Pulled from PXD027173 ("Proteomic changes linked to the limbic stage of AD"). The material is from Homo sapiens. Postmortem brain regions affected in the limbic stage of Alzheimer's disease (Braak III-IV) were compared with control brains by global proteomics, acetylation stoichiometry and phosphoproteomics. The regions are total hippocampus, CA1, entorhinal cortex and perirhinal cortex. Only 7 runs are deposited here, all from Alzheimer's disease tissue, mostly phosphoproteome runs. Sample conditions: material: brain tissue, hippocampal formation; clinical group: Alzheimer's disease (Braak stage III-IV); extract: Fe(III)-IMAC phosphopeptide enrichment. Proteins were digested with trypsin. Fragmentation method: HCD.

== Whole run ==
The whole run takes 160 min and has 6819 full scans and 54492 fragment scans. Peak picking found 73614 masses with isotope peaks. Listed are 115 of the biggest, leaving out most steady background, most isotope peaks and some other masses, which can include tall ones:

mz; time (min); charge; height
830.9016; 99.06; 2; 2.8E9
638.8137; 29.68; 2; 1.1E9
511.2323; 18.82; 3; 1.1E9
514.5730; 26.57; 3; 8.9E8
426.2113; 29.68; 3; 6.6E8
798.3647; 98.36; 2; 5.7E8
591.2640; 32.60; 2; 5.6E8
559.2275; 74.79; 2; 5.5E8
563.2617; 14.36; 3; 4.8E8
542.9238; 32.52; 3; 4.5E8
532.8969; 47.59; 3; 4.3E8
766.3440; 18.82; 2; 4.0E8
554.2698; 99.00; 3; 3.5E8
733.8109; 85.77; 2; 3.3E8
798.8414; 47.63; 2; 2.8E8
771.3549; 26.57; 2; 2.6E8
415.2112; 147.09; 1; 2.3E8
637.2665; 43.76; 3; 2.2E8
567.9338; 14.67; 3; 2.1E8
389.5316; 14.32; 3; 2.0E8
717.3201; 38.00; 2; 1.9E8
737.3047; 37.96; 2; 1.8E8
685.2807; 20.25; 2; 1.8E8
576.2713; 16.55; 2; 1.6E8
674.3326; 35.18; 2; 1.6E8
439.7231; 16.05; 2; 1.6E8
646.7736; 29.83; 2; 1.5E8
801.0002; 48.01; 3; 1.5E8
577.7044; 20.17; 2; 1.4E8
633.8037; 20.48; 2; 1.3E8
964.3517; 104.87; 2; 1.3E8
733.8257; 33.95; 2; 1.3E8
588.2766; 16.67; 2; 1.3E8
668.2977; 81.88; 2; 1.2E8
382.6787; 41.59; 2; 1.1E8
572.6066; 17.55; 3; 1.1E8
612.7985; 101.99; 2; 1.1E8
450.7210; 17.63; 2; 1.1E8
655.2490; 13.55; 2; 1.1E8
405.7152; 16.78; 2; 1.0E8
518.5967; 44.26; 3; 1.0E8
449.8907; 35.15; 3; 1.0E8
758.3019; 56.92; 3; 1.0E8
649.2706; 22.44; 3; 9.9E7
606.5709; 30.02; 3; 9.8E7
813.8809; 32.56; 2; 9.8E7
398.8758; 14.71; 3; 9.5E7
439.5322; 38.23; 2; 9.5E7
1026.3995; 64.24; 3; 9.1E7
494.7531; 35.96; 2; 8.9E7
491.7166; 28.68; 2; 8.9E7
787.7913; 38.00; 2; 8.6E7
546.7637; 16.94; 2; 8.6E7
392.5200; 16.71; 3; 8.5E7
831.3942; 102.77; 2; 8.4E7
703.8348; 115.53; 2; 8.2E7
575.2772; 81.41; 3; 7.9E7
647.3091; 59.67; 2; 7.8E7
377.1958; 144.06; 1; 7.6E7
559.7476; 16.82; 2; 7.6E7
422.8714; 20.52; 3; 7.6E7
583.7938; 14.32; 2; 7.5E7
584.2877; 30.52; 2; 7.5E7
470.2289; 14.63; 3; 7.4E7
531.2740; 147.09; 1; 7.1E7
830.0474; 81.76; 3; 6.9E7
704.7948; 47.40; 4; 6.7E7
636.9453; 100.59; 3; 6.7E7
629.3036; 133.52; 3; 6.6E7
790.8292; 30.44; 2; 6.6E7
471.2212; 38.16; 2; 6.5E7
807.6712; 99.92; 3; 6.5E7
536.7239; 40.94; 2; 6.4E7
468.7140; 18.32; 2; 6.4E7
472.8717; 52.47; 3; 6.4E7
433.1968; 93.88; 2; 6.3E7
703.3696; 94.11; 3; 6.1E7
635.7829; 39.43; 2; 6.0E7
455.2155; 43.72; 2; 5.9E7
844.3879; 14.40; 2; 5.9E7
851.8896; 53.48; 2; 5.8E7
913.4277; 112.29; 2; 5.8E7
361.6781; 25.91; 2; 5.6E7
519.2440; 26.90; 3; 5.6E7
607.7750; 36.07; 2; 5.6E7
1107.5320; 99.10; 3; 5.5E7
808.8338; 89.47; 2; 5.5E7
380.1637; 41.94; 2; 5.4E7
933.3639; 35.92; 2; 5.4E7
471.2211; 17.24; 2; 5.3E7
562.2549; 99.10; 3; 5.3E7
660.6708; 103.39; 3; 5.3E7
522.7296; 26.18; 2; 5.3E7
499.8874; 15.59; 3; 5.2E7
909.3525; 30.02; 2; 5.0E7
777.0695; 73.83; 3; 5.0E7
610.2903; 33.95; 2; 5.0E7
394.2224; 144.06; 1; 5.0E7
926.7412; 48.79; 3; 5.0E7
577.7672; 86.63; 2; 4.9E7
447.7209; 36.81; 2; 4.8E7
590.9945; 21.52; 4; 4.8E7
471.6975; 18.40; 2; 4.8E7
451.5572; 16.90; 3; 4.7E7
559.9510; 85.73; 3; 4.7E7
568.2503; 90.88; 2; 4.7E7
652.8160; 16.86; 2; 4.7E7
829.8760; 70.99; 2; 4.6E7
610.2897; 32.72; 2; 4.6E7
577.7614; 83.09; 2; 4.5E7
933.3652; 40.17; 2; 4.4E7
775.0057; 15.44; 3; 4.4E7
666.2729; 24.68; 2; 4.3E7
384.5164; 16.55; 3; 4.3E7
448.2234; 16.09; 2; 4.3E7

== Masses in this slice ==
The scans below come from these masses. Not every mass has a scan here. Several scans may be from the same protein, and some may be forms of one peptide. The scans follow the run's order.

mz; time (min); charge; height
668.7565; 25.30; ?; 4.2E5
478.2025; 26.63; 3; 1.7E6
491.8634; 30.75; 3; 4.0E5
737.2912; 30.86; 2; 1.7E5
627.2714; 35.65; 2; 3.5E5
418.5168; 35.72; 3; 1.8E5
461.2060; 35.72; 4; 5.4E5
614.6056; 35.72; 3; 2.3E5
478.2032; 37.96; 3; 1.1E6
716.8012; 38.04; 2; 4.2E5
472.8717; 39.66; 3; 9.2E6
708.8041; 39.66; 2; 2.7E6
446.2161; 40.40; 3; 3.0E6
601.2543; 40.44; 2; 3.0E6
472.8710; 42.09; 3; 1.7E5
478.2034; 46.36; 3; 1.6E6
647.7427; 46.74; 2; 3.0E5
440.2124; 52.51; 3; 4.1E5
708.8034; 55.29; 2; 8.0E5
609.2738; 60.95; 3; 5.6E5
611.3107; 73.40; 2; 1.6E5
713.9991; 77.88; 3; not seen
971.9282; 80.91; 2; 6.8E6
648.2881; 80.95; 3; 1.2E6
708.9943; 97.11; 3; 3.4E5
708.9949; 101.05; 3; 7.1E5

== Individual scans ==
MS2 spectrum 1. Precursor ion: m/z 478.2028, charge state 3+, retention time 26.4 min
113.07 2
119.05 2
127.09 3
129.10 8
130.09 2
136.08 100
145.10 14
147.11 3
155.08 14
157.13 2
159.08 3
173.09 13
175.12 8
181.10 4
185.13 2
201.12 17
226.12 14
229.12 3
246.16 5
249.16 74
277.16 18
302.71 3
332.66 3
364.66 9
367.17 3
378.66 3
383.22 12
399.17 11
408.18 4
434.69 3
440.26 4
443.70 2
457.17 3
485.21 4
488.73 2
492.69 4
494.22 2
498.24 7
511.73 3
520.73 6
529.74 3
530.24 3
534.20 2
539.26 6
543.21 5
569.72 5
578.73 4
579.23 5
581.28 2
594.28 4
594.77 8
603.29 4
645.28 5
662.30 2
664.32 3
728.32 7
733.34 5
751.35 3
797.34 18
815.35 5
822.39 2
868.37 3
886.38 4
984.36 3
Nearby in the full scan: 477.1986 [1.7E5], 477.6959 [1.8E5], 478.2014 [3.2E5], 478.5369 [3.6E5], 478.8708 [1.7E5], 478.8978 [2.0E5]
Assigned peaks:
  175.12 y1
  246.16 y2
  383.22 y3
  498.24 y4
  645.28 y5
  457.17 y7++
  984.36 y8
  492.69 y8++
  543.21 y9++
  578.73 y10++
  277.16 b2
  581.28 y5-CH4SO
  728.32 y6-H3PO4
  364.66 y6-H3PO4++
  815.35 y7-H3PO4
  408.18 y7-H3PO4++
  886.38 y8-H3PO4
  443.70 y8-H3PO4++
  494.22 y9-H3PO4++
  534.20 y9-H2O++
  529.74 y10-H3PO4++
  569.72 y10-H2O++
  249.16 a2
  145.10 internal-AT-CO
  155.08 internal-AT-H2O
  157.13 internal-LA-CO
  159.08 internal-AS
  173.09 internal-AT
  185.13 internal-LA
  136.08 immonium Y
  530.24 y10-H3PO4++ 13C
  579.23 y10++ 13C
Matches:
- YLATAST(ph)M(ox)DHAR 95%
From: Myelin basic protein (MBP, P02686)

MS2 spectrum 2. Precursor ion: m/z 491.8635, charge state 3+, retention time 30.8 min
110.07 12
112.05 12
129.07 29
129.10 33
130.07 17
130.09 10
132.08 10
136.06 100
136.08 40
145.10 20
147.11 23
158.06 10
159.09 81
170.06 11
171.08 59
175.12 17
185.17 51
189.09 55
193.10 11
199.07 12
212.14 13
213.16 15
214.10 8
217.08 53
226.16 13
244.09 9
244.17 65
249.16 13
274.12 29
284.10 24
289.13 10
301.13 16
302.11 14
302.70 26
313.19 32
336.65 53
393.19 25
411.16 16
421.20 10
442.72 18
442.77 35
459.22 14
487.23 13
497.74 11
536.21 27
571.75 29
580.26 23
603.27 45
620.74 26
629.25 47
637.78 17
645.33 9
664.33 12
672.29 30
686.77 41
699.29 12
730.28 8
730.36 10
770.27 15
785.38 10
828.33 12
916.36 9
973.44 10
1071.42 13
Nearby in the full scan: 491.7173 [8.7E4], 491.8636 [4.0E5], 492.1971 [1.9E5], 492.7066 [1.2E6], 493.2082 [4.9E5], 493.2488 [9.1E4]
Assigned peaks:
  147.11 y1
  244.17 y2
  411.16 y3
  699.29 y5
  828.33 y6
  1071.42 y8
  536.21 y8++
  629.25 y9++
  686.77 y10++
  217.08 b2
  129.10 y1-H2O
  130.09 y1-NH3
  226.16 y2-H2O
  313.19 y3-H3PO4
  730.36 y6-H3PO4
  973.44 y8-H3PO4
  487.23 y8-H3PO4++
  580.26 y9-H3PO4++
  620.74 y9-NH3++
  637.78 y10-H3PO4++
  199.07 b2-H2O
  189.09 a2
  159.09 immonium W
Matches:
- TDWNEEC(cam)KS(ph)PK 99%
From: GRB2-associated and regulator of MAPK protein 1 (GAREM1, Q9H706)

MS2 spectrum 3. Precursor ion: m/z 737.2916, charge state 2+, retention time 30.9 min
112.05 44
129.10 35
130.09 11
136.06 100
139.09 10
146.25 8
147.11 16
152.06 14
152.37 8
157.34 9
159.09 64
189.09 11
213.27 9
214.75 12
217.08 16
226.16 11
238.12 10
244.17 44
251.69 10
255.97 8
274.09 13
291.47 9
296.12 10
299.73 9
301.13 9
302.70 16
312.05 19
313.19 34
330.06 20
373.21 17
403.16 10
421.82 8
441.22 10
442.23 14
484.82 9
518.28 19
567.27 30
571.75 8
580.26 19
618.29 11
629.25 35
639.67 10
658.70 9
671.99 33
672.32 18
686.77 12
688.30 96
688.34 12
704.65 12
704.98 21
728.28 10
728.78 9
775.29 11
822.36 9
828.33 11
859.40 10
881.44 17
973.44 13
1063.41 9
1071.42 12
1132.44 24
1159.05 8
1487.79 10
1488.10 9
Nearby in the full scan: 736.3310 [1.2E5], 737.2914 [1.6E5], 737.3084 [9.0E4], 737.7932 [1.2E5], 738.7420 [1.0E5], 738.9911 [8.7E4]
Same neutral mass as scan 2, in a different charge state and at about the same time. The peaks in common include scan 2's b2, y1, y2, y6, y8, y9++ and y10++.
Assigned peaks:
  147.11 y1
  244.17 y2
  828.33 y6
  1071.42 y8
  629.25 y9++
  686.77 y10++
  217.08 b2
  403.16 b3
  775.29 b6
  1063.41 b8
  129.10 y1-H2O
  130.09 y1-NH3
  226.16 y2-H2O
  313.19 y3-H3PO4
  859.40 y7-H3PO4
  973.44 y8-H3PO4
  580.26 y9-H3PO4++
  1132.44 b9-H3PO4
  189.09 a2
  688.30 precursor-H3PO4++
  728.28 precursor-H2O++
  728.78 precursor-NH3++
  301.13 internal-WN
  159.09 immonium W
Matches:
- TDWNEEC(cam)KS(ph)PK 99%
From: GRB2-associated and regulator of MAPK protein 1 (GAREM1, Q9H706)

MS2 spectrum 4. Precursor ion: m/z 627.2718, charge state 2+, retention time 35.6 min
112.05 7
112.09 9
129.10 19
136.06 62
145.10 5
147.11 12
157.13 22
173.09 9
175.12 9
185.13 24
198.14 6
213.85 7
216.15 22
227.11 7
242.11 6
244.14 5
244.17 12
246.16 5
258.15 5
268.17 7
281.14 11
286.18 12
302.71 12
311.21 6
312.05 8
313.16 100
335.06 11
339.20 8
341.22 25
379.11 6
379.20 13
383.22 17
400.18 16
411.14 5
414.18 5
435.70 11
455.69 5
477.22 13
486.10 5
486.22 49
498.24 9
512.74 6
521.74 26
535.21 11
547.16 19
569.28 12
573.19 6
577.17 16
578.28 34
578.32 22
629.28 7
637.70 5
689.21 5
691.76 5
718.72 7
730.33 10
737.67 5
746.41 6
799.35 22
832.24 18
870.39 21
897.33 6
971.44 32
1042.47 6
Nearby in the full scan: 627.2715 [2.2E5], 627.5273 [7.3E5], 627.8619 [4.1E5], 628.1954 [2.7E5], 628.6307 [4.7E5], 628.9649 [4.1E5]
Relative to scan 1, the neutral mass is about 179.06 Da lighter. Recurring here: scan 1's y1, y2, y3 and y4.
Assigned peaks:
  175.12 y1
  246.16 y2
  383.22 y3
  498.24 y4
  629.28 y5
  730.33 y6
  897.33 y7
  535.21 y9++
  185.13 b2
  286.18 b3
  799.35 y7-H3PO4
  400.18 y7-H3PO4++
  870.39 y8-H3PO4
  435.70 y8-H3PO4++
  971.44 y9-H3PO4
  486.22 y9-H3PO4++
  1042.47 y10-H3PO4
  521.74 y10-H3PO4++
  268.17 b3-H2O
  339.20 b4-H2O
  157.13 a2
  578.28 precursor-H3PO4++
  112.09 immonium R-NH3
Matches:
- LATAS(ph)TMDHAR 98%
From: Myelin basic protein (MBP, P02686)

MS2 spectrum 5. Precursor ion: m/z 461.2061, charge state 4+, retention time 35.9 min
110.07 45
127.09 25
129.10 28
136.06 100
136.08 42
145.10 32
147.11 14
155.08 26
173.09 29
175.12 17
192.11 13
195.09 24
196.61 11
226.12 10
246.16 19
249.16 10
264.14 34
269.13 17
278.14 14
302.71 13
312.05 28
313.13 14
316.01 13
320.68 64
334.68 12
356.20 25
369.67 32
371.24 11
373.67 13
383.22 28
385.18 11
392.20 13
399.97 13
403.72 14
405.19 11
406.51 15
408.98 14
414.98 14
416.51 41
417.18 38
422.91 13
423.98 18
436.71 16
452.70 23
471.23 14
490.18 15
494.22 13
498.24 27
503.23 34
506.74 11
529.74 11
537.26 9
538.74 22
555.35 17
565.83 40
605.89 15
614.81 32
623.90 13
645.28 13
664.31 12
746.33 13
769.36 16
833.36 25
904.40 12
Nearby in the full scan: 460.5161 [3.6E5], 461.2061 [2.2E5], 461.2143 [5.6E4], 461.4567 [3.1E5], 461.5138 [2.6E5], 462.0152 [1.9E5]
Against scan 1, this peptide measures about 409.21 Da heavier. The peaks in common include scan 1's y1, y2, y3, y4 and y5.
Assigned peaks:
  175.12 y1
  246.16 y2
  383.22 y3
  192.11 y3++
  498.24 y4
  645.28 y5
  746.33 y6
  373.67 y6++
  833.36 y7
  417.18 y7++
  904.40 y8
  452.70 y8++
  503.23 y9++
  538.74 y10++
  195.09 b2
  490.18 b4
  769.36 y7-CH4SO
  385.18 y7-CH4SO++
  471.23 y9-CH4SO++
  494.22 y9-H2O++
  506.74 y10-CH4SO++
  529.74 y10-H2O++
  392.20 b4-H3PO4
  196.61 b4-H3PO4++
  278.14 b5-H3PO4++
  334.68 b6-H3PO4++
  436.71 precursor-H3PO4++++
  110.07 immonium H
  136.08 immonium Y
Matches:
- HGS(ph)KYLATASTM(ox)DHAR 99%
From: Myelin basic protein (MBP, P02686)

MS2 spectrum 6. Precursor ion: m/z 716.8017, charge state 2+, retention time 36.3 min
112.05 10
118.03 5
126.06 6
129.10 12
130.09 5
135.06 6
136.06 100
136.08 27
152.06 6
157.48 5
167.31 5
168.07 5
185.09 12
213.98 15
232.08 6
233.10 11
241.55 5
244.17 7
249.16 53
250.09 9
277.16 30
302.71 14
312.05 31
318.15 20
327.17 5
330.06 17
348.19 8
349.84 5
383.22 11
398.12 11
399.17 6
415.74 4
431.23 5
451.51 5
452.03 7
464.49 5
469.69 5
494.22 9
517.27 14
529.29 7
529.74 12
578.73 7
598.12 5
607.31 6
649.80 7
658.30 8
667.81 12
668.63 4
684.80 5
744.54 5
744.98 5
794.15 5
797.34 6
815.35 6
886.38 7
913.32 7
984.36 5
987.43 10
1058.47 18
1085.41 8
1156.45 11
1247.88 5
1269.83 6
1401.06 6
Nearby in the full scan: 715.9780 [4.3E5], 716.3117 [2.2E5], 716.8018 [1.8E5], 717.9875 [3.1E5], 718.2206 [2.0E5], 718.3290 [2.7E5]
Assigned peaks:
  383.22 y3
  913.32 y7
  984.36 y8
  1085.41 y9
  1156.45 y10
  578.73 y10++
  277.16 b2
  348.19 b3
  815.35 y7-H3PO4
  886.38 y8-H3PO4
  987.43 y9-H3PO4
  494.22 y9-H3PO4++
  1058.47 y10-H3PO4
  529.74 y10-H3PO4++
  431.23 b4-H2O
  249.16 a2
  667.81 precursor-H3PO4++
  684.80 precursor-CH4SO++
  136.08 immonium Y
Matches:
- YLATAS(ph)TM(ox)DHAR 45%
- YLATAST(ph)M(ox)DHAR 45%
From: Myelin basic protein (MBP, P02686)

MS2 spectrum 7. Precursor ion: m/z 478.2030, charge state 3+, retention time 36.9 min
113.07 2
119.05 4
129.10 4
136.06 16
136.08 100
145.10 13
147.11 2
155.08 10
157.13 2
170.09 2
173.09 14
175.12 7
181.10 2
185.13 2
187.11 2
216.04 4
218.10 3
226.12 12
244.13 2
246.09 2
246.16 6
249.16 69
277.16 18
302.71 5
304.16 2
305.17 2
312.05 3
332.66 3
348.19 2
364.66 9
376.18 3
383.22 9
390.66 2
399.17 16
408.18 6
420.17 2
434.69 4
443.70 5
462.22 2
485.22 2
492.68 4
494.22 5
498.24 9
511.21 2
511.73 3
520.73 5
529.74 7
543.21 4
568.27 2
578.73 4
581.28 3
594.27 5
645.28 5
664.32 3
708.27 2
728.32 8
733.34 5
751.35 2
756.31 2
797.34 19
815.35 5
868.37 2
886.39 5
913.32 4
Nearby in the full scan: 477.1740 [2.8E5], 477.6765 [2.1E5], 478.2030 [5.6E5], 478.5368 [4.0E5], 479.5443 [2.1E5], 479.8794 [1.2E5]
The same precursor as scan 1, but 11 min later. Recurring here: scan 1's y1, y2, y3, y4, y5, y8++, y9++ and y10++.
Assigned peaks:
  175.12 y1
  246.16 y2
  383.22 y3
  498.24 y4
  645.28 y5
  913.32 y7
  492.68 y8++
  543.21 y9++
  578.73 y10++
  277.16 b2
  348.19 b3
  581.28 y5-CH4SO
  728.32 y6-H3PO4
  364.66 y6-H3PO4++
  815.35 y7-H3PO4
  408.18 y7-H3PO4++
  886.39 y8-H3PO4
  443.70 y8-H3PO4++
  494.22 y9-H3PO4++
  511.21 y9-CH4SO++
  529.74 y10-H3PO4++
  249.16 a2
  145.10 internal-AT-CO
  155.08 internal-AT-H2O
  157.13 internal-LA-CO
  173.09 internal-AT
  185.13 internal-LA
  226.12 internal-ATA-H2O
  244.13 internal-ATA
  136.08 immonium Y
Matches:
- YLATAST(ph)M(ox)DHAR 95%
From: Myelin basic protein (MBP, P02686)

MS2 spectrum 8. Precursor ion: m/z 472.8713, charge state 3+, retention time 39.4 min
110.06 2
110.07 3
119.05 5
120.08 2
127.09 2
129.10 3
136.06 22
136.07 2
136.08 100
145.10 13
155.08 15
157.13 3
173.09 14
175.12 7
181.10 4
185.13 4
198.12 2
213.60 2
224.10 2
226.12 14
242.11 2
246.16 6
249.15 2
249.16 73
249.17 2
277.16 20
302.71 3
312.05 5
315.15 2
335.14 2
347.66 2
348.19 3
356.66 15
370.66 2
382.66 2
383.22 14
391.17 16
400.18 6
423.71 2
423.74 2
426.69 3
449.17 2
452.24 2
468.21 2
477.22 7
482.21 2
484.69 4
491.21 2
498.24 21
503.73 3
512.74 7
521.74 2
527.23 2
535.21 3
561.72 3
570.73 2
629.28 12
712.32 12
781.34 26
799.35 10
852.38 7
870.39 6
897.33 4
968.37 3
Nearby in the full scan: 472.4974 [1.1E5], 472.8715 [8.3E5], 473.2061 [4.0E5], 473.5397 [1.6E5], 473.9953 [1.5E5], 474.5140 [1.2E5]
Compared with scan 1, the neutral mass is about 15.99 Da lighter. Recurring here: scan 1's b2, y1, y2, y3 and y4. Moved by the same mass, divided by the ion's charge: scan 1's y5 to 629.28, y7++ to 449.17, y8 to 968.37, y8++ to 484.69, y9++ to 535.21.
Assigned peaks:
  175.12 y1
  246.16 y2
  383.22 y3
  498.24 y4
  629.28 y5
  315.15 y5++
  897.33 y7
  449.17 y7++
  968.37 y8
  484.69 y8++
  535.21 y9++
  570.73 y10++
  277.16 b2
  348.19 b3
  712.32 y6-H3PO4
  356.66 y6-H3PO4++
  799.35 y7-H3PO4
  400.18 y7-H3PO4++
  870.39 y8-H3PO4
  521.74 y10-H3PO4++
  561.72 y10-H2O++
  249.16 a2
  145.10 internal-AT-CO
  155.08 internal-AT-H2O
  157.13 internal-LA-CO
  173.09 internal-AT
  185.13 internal-LA
  110.07 immonium H
  136.08 immonium Y
Matches:
- YLATAST(ph)MDHAR 95%
From: Myelin basic protein (MBP, P02686)

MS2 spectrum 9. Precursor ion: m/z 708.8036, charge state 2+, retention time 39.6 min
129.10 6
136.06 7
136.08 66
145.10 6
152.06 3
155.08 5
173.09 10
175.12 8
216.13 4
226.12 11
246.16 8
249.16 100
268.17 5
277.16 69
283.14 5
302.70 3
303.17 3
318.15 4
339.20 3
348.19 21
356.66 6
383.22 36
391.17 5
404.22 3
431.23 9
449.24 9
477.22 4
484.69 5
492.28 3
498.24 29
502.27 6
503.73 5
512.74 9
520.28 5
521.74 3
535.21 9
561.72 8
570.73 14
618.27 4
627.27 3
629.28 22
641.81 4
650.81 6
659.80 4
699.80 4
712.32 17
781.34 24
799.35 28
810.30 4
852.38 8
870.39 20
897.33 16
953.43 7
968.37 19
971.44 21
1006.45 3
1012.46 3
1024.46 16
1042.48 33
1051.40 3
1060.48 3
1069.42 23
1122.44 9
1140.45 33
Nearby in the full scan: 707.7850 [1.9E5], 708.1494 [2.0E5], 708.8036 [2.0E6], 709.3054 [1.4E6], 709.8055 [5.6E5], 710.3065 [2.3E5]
The same neutral mass as scan 8, at another charge and at about the same time. Recurring here: that scan's y3, y4, y5, y7, y8, y8++, y9++ and y10++.
Assigned peaks:
  175.12 y1
  246.16 y2
  383.22 y3
  498.24 y4
  629.28 y5
  810.30 y6
  897.33 y7
  968.37 y8
  484.69 y8++
  1069.42 y9
  535.21 y9++
  1140.45 y10
  570.73 y10++
  627.27 y11++
  277.16 b2
  348.19 b3
  449.24 b4
  520.28 b5
  712.32 y6-H3PO4
  356.66 y6-H3PO4++
  799.35 y7-H3PO4
  870.39 y8-H3PO4
  971.44 y9-H3PO4
  1051.40 y9-H2O
  1042.48 y10-H3PO4
  1122.44 y10-H2O
  521.74 y10-H3PO4++
  561.72 y10-H2O++
  618.27 y11-H2O++
  431.23 b4-H2O
  502.27 b5-H2O
  249.16 a2
  492.28 a5
  699.80 precursor-H2O++
  145.10 internal-AT-CO
  155.08 internal-AT-H2O
  173.09 internal-AT
  136.08 immonium Y
Matches:
- YLATAST(ph)MDHAR 99%
From: Myelin basic protein (MBP, P02686)

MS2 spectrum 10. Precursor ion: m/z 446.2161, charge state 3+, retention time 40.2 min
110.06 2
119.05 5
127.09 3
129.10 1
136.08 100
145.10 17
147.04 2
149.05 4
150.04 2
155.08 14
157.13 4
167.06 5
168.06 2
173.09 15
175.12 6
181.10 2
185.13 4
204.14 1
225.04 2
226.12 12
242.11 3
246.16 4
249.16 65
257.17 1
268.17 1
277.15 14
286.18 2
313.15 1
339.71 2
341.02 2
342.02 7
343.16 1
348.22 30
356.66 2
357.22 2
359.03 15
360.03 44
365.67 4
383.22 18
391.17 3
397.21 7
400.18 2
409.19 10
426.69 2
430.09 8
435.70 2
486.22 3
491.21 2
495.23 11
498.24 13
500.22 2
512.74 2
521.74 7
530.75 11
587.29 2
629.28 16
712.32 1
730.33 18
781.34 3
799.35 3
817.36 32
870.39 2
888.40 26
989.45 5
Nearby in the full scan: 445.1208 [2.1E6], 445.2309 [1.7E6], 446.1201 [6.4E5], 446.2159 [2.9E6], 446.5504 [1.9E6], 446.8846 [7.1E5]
Relative to scan 8, this peptide measures about 79.97 Da lighter. Recurring here: scan 8's b2, y1, y2, y3, y4 and y5. Shifted by that mass, divided by the ion's charge: scan 8's y7 to 817.36, y7++ to 409.19, y8 to 888.40, y9++ to 495.23, y10++ to 530.75.
Assigned peaks:
  175.12 y1
  246.16 y2
  383.22 y3
  498.24 y4
  629.28 y5
  730.33 y6
  365.67 y6++
  817.36 y7
  409.19 y7++
  888.40 y8
  989.45 y9
  495.23 y9++
  530.75 y10++
  587.29 y11++
  277.15 b2
  712.32 y6-H2O
  356.66 y6-H2O++
  799.35 y7-H2O
  400.18 y7-H2O++
  870.39 y8-H2O
  435.70 y8-H2O++
  486.22 y9-H2O++
  521.74 y10-H2O++
  249.16 a2
  145.10 internal-AT-CO
  155.08 internal-AT-H2O
  157.13 internal-LA-CO
  173.09 internal-AT
  185.13 internal-LA
  268.17 internal-LAT-H2O
  286.18 internal-LAT
  136.08 immonium Y
Matches:
- YLATASTMDHAR 99%
From: Myelin basic protein (MBP, P02686)

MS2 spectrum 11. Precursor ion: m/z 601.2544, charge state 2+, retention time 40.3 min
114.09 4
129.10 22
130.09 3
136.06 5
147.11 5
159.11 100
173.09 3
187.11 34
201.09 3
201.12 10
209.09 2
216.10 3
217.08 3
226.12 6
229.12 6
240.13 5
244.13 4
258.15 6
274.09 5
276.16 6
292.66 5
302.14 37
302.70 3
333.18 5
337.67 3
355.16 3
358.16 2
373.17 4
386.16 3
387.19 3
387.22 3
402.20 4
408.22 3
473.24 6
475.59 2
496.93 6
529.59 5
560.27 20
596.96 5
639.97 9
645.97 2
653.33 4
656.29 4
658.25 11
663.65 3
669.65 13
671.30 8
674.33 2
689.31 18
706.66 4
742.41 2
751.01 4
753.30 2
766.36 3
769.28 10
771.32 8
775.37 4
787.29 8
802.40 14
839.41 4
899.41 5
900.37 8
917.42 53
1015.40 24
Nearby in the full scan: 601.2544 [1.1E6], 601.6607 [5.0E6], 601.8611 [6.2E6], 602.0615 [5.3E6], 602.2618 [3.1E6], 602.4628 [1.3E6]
Assigned peaks:
  147.11 y1
  276.16 y2
  333.18 y3
  658.25 y6
  787.29 y7
  900.37 y8
  1015.40 y9
  187.11 b2
  302.14 b3
  129.10 y1-H2O
  130.09 y1-NH3
  258.15 y2-H2O
  402.20 y4-H3PO4
  473.24 y5-H3PO4
  560.27 y6-H3PO4
  689.31 y7-H3PO4
  769.28 y7-H2O
  802.40 y8-H3PO4
  917.42 y9-H3PO4
  159.11 a2
  201.12 internal-DL-CO
  217.08 internal-ES
  229.12 internal-DL
  358.16 internal-DLE
Matches:
- SVDLESAS(ph)GEK 90%
- SVDLES(ph)ASGEK 10%
From: Tenascin (TNC, P24821)

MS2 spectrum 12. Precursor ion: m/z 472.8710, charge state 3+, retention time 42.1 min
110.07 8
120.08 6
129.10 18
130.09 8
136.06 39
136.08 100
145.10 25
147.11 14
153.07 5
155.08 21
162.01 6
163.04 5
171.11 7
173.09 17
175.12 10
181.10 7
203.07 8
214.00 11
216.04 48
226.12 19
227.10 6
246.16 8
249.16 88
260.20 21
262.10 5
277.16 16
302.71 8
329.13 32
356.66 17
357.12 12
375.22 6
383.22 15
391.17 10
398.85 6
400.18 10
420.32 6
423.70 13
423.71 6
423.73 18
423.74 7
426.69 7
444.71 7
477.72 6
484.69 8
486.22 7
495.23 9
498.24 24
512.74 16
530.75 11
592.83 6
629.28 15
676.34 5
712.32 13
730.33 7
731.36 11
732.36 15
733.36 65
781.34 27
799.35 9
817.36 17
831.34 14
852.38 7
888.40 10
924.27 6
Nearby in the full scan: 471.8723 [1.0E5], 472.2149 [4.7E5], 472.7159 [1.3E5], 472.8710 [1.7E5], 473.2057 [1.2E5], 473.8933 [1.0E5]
Same precursor as scan 8, but 3 min later. A modification may sit on another residue here, which would move the fragments between the two sites. The peaks in common include that scan's y1, y2, y3, y4 and y5.
Assigned peaks:
  175.12 y1
  246.16 y2
  383.22 y3
  498.24 y4
  629.28 y5
  730.33 y6
  817.36 y7
  888.40 y8
  444.71 y8++
  495.23 y9++
  530.75 y10++
  357.12 b2
  712.32 y6-H2O
  356.66 y6-H2O++
  799.35 y7-H2O
  400.18 y7-H2O++
  486.22 y9-H2O++
  216.04 a1
  329.13 a2
  110.07 immonium H
  136.08 immonium Y
Matches:
- Y(ph)LATASTMDHAR 75%
- YLAT(ph)ASTMDHAR 10%
- YLATAST(ph)MDHAR 10%
From: Myelin basic protein (MBP, P02686)

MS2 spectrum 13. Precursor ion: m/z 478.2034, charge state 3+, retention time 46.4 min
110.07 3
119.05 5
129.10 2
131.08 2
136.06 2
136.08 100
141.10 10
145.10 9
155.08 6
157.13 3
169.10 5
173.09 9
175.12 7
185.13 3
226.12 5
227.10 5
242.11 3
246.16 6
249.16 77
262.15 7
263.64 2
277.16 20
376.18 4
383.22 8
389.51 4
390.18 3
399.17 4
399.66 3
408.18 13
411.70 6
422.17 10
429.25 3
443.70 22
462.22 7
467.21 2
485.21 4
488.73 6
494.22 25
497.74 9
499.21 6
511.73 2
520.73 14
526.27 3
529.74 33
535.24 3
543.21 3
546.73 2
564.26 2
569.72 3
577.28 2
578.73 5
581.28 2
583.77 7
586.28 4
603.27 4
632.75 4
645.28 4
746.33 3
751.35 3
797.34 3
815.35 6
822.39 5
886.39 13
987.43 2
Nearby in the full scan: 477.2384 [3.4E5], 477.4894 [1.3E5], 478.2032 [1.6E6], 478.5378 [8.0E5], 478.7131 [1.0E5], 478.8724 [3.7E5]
Same precursor as scan 7, but 9 min later. A modification may sit on another residue here, which would move the fragments between the two sites. The peaks in common include that scan's b2, y1, y2, y3, y5, y9++ and y10++.
Assigned peaks:
  175.12 y1
  246.16 y2
  383.22 y3
  645.28 y5
  746.33 y6
  543.21 y9++
  578.73 y10++
  277.16 b2
  581.28 y5-CH4SO
  815.35 y7-H3PO4
  408.18 y7-H3PO4++
  886.39 y8-H3PO4
  443.70 y8-H3PO4++
  987.43 y9-H3PO4
  494.22 y9-H3PO4++
  529.74 y10-H3PO4++
  546.73 y10-CH4SO++
  569.72 y10-H2O++
  586.28 y11-H3PO4++
  249.16 a2
  145.10 internal-AT-CO
  155.08 internal-AT-H2O
  157.13 internal-LA-CO
  173.09 internal-AT
  185.13 internal-LA
  110.07 immonium H
  136.08 immonium Y
Matches:
- YLATAS(ph)TM(ox)DHAR 95%
From: Myelin basic protein (MBP, P02686)

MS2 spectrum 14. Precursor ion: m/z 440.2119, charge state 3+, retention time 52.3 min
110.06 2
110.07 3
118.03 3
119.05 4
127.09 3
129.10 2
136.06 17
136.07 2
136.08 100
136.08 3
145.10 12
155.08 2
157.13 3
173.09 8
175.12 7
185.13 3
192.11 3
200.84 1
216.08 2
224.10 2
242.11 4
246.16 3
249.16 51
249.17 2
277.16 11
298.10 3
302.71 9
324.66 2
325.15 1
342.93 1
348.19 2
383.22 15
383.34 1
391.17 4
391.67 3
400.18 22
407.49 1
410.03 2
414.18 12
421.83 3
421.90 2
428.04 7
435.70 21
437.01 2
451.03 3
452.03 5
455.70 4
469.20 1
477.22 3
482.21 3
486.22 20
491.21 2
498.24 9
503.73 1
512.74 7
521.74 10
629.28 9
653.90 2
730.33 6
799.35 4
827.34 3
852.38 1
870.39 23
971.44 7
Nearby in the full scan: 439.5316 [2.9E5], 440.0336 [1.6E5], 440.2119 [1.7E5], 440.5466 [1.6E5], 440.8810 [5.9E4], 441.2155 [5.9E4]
Against scan 10, the neutral mass is about 18.01 Da lighter. Recurring here: scan 10's b2, y1, y2, y3, y4, y5 and y6. Shifted by that mass, divided by the ion's charge: scan 10's y7 to 799.35, y7++ to 400.18, y8 to 870.39, y9 to 971.44, y9++ to 486.22.
Assigned peaks:
  175.12 y1
  246.16 y2
  383.22 y3
  192.11 y3++
  498.24 y4
  629.28 y5
  730.33 y6
  799.35 y7
  400.18 y7++
  870.39 y8
  435.70 y8++
  971.44 y9
  486.22 y9++
  521.74 y10++
  277.16 b2
  348.19 b3
  391.17 y7-H2O++
  391.67 y7-NH3++
  852.38 y8-H2O
  477.22 y9-H2O++
  512.74 y10-H2O++
  249.16 a2
  145.10 internal-AT-CO
  155.08 internal-AT-H2O
  157.13 internal-LA-CO
  173.09 internal-AT
  185.13 internal-LA
  224.10 internal-TAS(-h2o)-H2O
  242.11 internal-TAS(-h2o)
  110.07 immonium H
  136.08 immonium Y
Matches:
- YLATAS(-h2o)TMDHAR 90%
From: Myelin basic protein (MBP, P02686)

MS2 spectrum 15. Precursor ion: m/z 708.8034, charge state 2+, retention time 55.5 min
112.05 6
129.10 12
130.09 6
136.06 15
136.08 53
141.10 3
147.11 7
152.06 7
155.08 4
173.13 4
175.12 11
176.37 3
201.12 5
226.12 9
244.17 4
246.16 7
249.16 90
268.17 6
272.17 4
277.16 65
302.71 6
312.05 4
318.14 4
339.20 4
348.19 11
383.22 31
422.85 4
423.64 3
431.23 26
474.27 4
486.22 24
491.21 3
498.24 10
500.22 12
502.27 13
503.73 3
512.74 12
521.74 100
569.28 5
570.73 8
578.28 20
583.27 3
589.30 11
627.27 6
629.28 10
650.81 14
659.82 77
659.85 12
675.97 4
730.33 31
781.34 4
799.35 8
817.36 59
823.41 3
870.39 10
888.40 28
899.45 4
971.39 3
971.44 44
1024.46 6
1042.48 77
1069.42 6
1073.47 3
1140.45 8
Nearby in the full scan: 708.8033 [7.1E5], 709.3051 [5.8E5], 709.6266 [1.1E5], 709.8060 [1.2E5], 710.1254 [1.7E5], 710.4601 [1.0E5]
The same neutral mass as scan 8, at another charge, but 16 min later. A modification may sit on another residue here, which would move the fragments between the two sites. The peaks in common include that scan's b2, b3, y1, y2, y3, y4, y5 and y10++.
Assigned peaks:
  175.12 y1
  246.16 y2
  383.22 y3
  498.24 y4
  629.28 y5
  730.33 y6
  817.36 y7
  888.40 y8
  1069.42 y9
  1140.45 y10
  570.73 y10++
  627.27 y11++
  277.16 b2
  348.19 b3
  799.35 y7-H2O
  870.39 y8-H2O
  971.44 y9-H3PO4
  486.22 y9-H3PO4++
  1042.48 y10-H3PO4
  521.74 y10-H3PO4++
  578.28 y11-H3PO4++
  431.23 b4-H3PO4
  502.27 b5-H3PO4
  589.30 b6-H3PO4
  1073.47 b10-H3PO4
  249.16 a2
  659.82 precursor-H3PO4++
  136.08 immonium Y
Matches:
- YLAT(ph)ASTMDHAR 99%
From: Myelin basic protein (MBP, P02686)

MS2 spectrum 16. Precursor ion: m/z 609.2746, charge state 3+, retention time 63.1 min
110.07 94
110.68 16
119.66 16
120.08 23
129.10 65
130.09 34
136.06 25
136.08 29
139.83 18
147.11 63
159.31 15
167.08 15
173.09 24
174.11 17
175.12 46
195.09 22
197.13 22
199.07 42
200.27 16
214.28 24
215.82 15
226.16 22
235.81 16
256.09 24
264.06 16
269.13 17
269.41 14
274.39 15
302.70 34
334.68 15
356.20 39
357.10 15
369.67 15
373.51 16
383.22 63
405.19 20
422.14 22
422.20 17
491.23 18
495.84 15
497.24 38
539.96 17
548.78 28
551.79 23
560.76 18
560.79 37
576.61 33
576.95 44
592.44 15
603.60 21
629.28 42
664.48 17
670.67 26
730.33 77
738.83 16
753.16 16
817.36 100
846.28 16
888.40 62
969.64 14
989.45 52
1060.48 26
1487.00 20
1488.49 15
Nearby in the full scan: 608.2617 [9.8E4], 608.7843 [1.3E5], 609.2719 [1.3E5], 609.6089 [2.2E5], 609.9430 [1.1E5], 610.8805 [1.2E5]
Against scan 5, the neutral mass is about 15.99 Da lighter. The peaks in common include scan 5's b2, y1 and y3. Moved by the same mass: scan 5's y5 to 629.28, y6 to 730.33, y7 to 817.36, y8 to 888.40.
Assigned peaks:
  175.12 y1
  383.22 y3
  629.28 y5
  730.33 y6
  817.36 y7
  888.40 y8
  989.45 y9
  1060.48 y10
  195.09 b2
  334.68 b6-H3PO4++
  576.61 precursor-H3PO4+++
  603.60 precursor-NH3+++
  110.07 immonium H
  136.08 immonium Y
  576.95 precursor-H3PO4+++ 13C
Matches:
- HGS(ph)KYLATASTMDHAR 90%
- HGSKY(ph)LATASTMDHAR 5%
From: Myelin basic protein (MBP, P02686)

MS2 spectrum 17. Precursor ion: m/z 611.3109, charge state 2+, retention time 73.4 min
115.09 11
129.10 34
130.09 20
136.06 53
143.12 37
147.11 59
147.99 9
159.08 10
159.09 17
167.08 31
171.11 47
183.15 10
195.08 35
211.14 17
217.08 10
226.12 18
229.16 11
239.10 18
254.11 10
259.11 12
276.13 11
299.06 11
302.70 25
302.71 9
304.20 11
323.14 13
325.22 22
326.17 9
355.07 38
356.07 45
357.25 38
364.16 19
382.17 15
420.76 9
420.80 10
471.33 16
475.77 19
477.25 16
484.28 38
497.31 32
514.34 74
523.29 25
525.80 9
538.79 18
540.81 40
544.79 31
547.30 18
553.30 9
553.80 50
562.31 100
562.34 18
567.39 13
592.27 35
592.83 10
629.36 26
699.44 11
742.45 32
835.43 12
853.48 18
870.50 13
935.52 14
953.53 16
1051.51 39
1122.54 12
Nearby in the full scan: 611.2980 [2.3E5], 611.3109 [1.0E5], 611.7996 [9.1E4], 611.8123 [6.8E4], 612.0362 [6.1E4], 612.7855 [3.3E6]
Assigned peaks:
  147.11 y1
  357.25 y3
  567.39 y5
  835.43 y7
  1051.51 y9
  1122.54 y10
  171.11 b2
  129.10 y1-H2O
  130.09 y1-NH3
  953.53 y9-H3PO4
  143.12 a2
Matches:
- VASETS(ph)PLPLK 50%
- VASET(ph)SPLPLK 45%
From: GRB2-associated and regulator of MAPK protein 1 (GAREM1, Q9H706)

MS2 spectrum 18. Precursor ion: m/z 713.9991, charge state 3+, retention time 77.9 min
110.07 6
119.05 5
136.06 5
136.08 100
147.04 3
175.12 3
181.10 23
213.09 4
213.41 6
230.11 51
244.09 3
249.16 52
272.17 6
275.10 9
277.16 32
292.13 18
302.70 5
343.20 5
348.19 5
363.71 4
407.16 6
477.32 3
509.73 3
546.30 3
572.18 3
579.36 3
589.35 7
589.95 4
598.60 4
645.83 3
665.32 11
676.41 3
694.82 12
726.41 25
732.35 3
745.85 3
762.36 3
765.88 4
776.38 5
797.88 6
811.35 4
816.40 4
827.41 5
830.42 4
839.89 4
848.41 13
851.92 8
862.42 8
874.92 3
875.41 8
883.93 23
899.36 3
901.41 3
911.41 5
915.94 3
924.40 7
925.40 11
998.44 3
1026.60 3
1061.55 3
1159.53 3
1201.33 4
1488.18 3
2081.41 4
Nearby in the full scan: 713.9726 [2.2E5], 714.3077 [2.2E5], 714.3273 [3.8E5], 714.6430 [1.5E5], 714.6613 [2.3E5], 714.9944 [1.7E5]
Compared with scan 7, the neutral mass is about 707.39 Da heavier. Recurring here: scan 7's b2, b3 and y1.
Assigned peaks:
  175.12 y1
  272.17 y2
  589.35 y5
  726.41 y6
  363.71 y6++
  277.16 b2
  348.19 b3
  762.36 y13-NH3++
  797.88 y14-NH3++
  249.16 a2
  110.07 immonium H
  136.08 immonium Y
Matches:
- YLAT(ph)ASTM(ox)DHARHGFLPR 50%
- YLATAS(ph)TM(ox)DHARHGFLPR 30%
- YLATAST(ph)M(ox)DHARHGFLPR 5%
From: Myelin basic protein (MBP, P02686)

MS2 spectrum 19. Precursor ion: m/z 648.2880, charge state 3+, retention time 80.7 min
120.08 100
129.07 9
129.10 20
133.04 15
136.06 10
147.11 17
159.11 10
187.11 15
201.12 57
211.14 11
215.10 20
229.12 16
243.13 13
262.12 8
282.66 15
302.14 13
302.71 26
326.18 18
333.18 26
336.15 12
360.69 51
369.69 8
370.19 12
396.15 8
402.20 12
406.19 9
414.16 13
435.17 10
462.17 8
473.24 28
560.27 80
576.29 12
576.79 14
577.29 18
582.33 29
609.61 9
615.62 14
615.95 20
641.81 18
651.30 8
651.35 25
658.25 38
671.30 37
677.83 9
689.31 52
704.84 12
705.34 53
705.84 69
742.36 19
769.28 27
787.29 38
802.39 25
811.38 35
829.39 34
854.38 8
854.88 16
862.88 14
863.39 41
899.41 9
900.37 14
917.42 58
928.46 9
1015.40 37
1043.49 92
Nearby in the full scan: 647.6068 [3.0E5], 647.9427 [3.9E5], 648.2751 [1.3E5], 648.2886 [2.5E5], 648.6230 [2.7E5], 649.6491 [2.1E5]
Against scan 11, the neutral mass is about 741.35 Da heavier. Recurring here: that scan's y1, y3, y6, y7, y8 and y9. Shifted by that mass: scan 11's b2 to 928.46 (b9 here), b3 to 1043.49 (b10 here).
Assigned peaks:
  147.11 y1
  333.18 y3
  658.25 y6
  787.29 y7
  900.37 y8
  1015.40 y9
  211.14 b2
  582.33 b6
  742.36 b7
  829.39 b8
  928.46 b9
  1043.49 b10
  129.10 y1-H2O
  402.20 y4-H3PO4
  473.24 y5-H3PO4
  560.27 y6-H3PO4
  689.31 y7-H3PO4
  769.28 y7-H2O
  802.39 y8-H3PO4
  917.42 y9-H3PO4
  811.38 b8-H2O
  159.11 internal-SV-CO
  187.11 internal-SV
  201.12 internal-DL-CO
  215.10 internal-VD
  229.12 internal-DL
  243.13 internal-LE
  302.14 internal-SVD
  462.17 internal-C(cam)SVD
  133.04 immonium C(cam)
Matches:
- LPVGSQC(cam)SVDLESAS(ph)GEK 99%
From: Tenascin (TNC, P24821)

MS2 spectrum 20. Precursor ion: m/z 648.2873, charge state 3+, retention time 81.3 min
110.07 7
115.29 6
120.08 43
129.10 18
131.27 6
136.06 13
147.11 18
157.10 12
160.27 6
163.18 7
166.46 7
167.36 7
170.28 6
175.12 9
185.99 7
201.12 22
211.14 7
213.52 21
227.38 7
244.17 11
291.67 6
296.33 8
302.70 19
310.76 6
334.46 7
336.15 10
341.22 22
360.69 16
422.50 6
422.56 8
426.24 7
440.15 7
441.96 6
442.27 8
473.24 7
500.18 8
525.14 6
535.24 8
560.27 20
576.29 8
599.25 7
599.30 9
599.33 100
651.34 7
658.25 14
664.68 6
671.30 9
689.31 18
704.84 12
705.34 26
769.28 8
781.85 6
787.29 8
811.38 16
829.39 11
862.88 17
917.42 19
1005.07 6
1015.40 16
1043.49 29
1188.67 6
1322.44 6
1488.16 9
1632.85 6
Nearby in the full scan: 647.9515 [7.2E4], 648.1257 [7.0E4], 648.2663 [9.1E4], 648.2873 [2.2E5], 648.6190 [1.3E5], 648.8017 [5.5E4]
The same precursor as scan 19. Recurring here: that scan's b2, b8, b10, y1, y6, y7 and y9.
Assigned peaks:
  147.11 y1
  500.18 y4
  658.25 y6
  787.29 y7
  1015.40 y9
  211.14 b2
  829.39 b8
  1043.49 b10
  129.10 y1-H2O
  473.24 y5-H3PO4
  560.27 y6-H3PO4
  689.31 y7-H3PO4
  769.28 y7-H2O
  917.42 y9-H3PO4
  811.38 b8-H2O
Matches:
- LPVGSQC(cam)SVDLESAS(ph)GEK 99%
From: Tenascin (TNC, P24821)

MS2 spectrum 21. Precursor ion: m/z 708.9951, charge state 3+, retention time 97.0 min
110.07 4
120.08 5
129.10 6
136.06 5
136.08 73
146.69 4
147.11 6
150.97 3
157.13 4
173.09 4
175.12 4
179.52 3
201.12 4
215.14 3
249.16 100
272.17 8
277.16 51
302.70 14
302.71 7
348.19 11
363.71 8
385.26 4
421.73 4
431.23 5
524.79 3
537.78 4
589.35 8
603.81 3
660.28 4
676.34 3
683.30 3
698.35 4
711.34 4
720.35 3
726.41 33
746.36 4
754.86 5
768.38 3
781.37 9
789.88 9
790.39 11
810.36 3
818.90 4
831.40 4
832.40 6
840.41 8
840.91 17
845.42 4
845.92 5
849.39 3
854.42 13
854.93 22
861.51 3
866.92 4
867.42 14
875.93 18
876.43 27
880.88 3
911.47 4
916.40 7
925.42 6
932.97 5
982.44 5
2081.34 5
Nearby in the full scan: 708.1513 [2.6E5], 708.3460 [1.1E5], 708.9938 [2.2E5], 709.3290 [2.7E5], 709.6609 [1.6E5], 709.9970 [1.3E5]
Assigned peaks:
  175.12 y1
  272.17 y2
  385.26 y3
  589.35 y5
  726.41 y6
  363.71 y6++
  277.16 b2
  348.19 b3
  789.88 y14-NH3++
  431.23 b4-H3PO4
  249.16 a2
  110.07 immonium H
  120.08 immonium F
  136.08 immonium Y
  790.39 y14-NH3++ 13C
Matches:
- YLAT(ph)ASTMDHARHGFLPR at M+1 40%
- YLATAS(ph)TMDHARHGFLPR at M+1 25%
- YLATAST(ph)MDHARHGFLPR at M+1 5%
- something unlisted 30%
From: Myelin basic protein (MBP, P02686), if the peptide is right

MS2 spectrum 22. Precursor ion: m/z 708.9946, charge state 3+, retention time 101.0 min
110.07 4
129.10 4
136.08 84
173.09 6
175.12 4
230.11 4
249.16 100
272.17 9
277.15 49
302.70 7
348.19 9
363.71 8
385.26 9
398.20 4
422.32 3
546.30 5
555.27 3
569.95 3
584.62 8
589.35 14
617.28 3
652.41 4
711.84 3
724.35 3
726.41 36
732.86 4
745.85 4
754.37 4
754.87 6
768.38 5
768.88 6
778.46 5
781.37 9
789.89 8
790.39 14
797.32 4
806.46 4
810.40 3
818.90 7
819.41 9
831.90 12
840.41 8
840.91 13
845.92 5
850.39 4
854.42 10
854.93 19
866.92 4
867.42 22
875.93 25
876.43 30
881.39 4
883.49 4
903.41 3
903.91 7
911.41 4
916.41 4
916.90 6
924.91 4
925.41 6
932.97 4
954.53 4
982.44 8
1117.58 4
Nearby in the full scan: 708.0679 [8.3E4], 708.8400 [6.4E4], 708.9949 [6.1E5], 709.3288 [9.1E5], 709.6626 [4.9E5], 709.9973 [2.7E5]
Assigned peaks: -
Matches: no confident match

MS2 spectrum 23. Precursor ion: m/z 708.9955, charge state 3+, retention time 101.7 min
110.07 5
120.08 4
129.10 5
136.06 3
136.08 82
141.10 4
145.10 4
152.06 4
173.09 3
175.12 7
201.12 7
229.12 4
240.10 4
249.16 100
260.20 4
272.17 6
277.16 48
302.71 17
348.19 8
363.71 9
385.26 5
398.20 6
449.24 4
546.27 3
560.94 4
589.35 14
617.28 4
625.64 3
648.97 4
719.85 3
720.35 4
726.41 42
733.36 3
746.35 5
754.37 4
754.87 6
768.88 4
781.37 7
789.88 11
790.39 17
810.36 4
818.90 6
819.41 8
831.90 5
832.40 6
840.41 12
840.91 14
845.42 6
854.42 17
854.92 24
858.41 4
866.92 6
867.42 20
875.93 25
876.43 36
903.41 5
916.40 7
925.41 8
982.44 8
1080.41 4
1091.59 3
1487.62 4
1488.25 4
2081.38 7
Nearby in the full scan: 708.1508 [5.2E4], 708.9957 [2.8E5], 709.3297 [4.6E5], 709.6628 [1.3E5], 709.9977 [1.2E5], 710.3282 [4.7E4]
Assigned peaks:
  175.12 y1
  272.17 y2
  385.26 y3
  589.35 y5
  726.41 y6
  363.71 y6++
  277.16 b2
  348.19 b3
  449.24 b4
  249.16 a2
  145.10 internal-AT-CO
  173.09 internal-AT
  110.07 immonium H
  120.08 immonium F
  136.08 immonium Y
Matches:
- YLATAS(ph)TMDHARHGFLPR at M+1 45%
- YLATAST(ph)MDHARHGFLPR at M+1 5%
- YLAT(ph)ASTMDHARHGFLPR at M+1 5%
- something unlisted 45%
From: Myelin basic protein (MBP, P02686), if the peptide is right

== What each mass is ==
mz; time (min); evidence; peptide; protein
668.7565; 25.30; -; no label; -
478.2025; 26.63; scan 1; YLATAST(ph)M(ox)DHAR; MBP
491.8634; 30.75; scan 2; TDWNEEC(cam)KS(ph)PK; GAREM1
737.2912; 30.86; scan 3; TDWNEEC(cam)KS(ph)PK; GAREM1
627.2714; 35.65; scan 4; LATAS(ph)TMDHAR; MBP
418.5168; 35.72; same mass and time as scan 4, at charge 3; LATAS(ph)TMDHAR; MBP
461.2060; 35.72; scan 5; HGS(ph)KYLATASTM(ox)DHAR; MBP
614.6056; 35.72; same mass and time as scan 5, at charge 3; HGS(ph)KYLATASTM(ox)DHAR; MBP
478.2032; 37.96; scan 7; YLATAST(ph)M(ox)DHAR; MBP
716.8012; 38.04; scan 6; YLATAS(ph)TM(ox)DHAR (site uncertain); MBP
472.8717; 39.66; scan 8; YLATAST(ph)MDHAR; MBP
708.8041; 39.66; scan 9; YLATAST(ph)MDHAR; MBP
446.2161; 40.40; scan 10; YLATASTMDHAR; MBP
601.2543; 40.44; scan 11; SVDLESAS(ph)GEK (site uncertain); TNC
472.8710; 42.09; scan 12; Y(ph)LATASTMDHAR (site uncertain); MBP
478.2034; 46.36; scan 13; YLATAS(ph)TM(ox)DHAR; MBP
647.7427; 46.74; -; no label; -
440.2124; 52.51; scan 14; YLATAS(-h2o)TMDHAR; MBP
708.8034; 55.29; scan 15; YLAT(ph)ASTMDHAR; MBP
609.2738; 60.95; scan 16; HGS(ph)KYLATASTMDHAR (site uncertain); MBP
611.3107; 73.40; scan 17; VASETS(ph)PLPLK (site uncertain); GAREM1
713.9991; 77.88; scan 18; YLAT(ph)ASTM(ox)DHARHGFLPR (site uncertain); MBP
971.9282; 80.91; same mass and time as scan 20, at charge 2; LPVGSQC(cam)SVDLESAS(ph)GEK; TNC
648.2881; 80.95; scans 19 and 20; LPVGSQC(cam)SVDLESAS(ph)GEK; TNC
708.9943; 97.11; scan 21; YLAT(ph)ASTMDHARHGFLPR at M+1 (only a guess); MBP, if the peptide is right
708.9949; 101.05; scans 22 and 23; YLATAS(ph)TMDHARHGFLPR at M+1 (only a guess); MBP, if the peptide is right

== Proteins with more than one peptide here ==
- Scans 1, 4, 5, 6, 7, 8, 9, 10, 12, 13, 14, 15, 16 and 18: 4 peptides of Myelin basic protein (MBP, P02686). These scans cover residues 144-165 of its 304 residues. Scans 21 and 23 may belong here too.
- Scans 2, 3 and 17: 2 peptides of GRB2-associated and regulator of MAPK protein 1 (GAREM1, Q9H706). These scans cover residues 348-358 and 737-747 of its 876 residues.
- Scans 11, 19 and 20: 2 peptides of Tenascin (TNC, P24821). These scans cover residues 58-75 of its 2201 residues.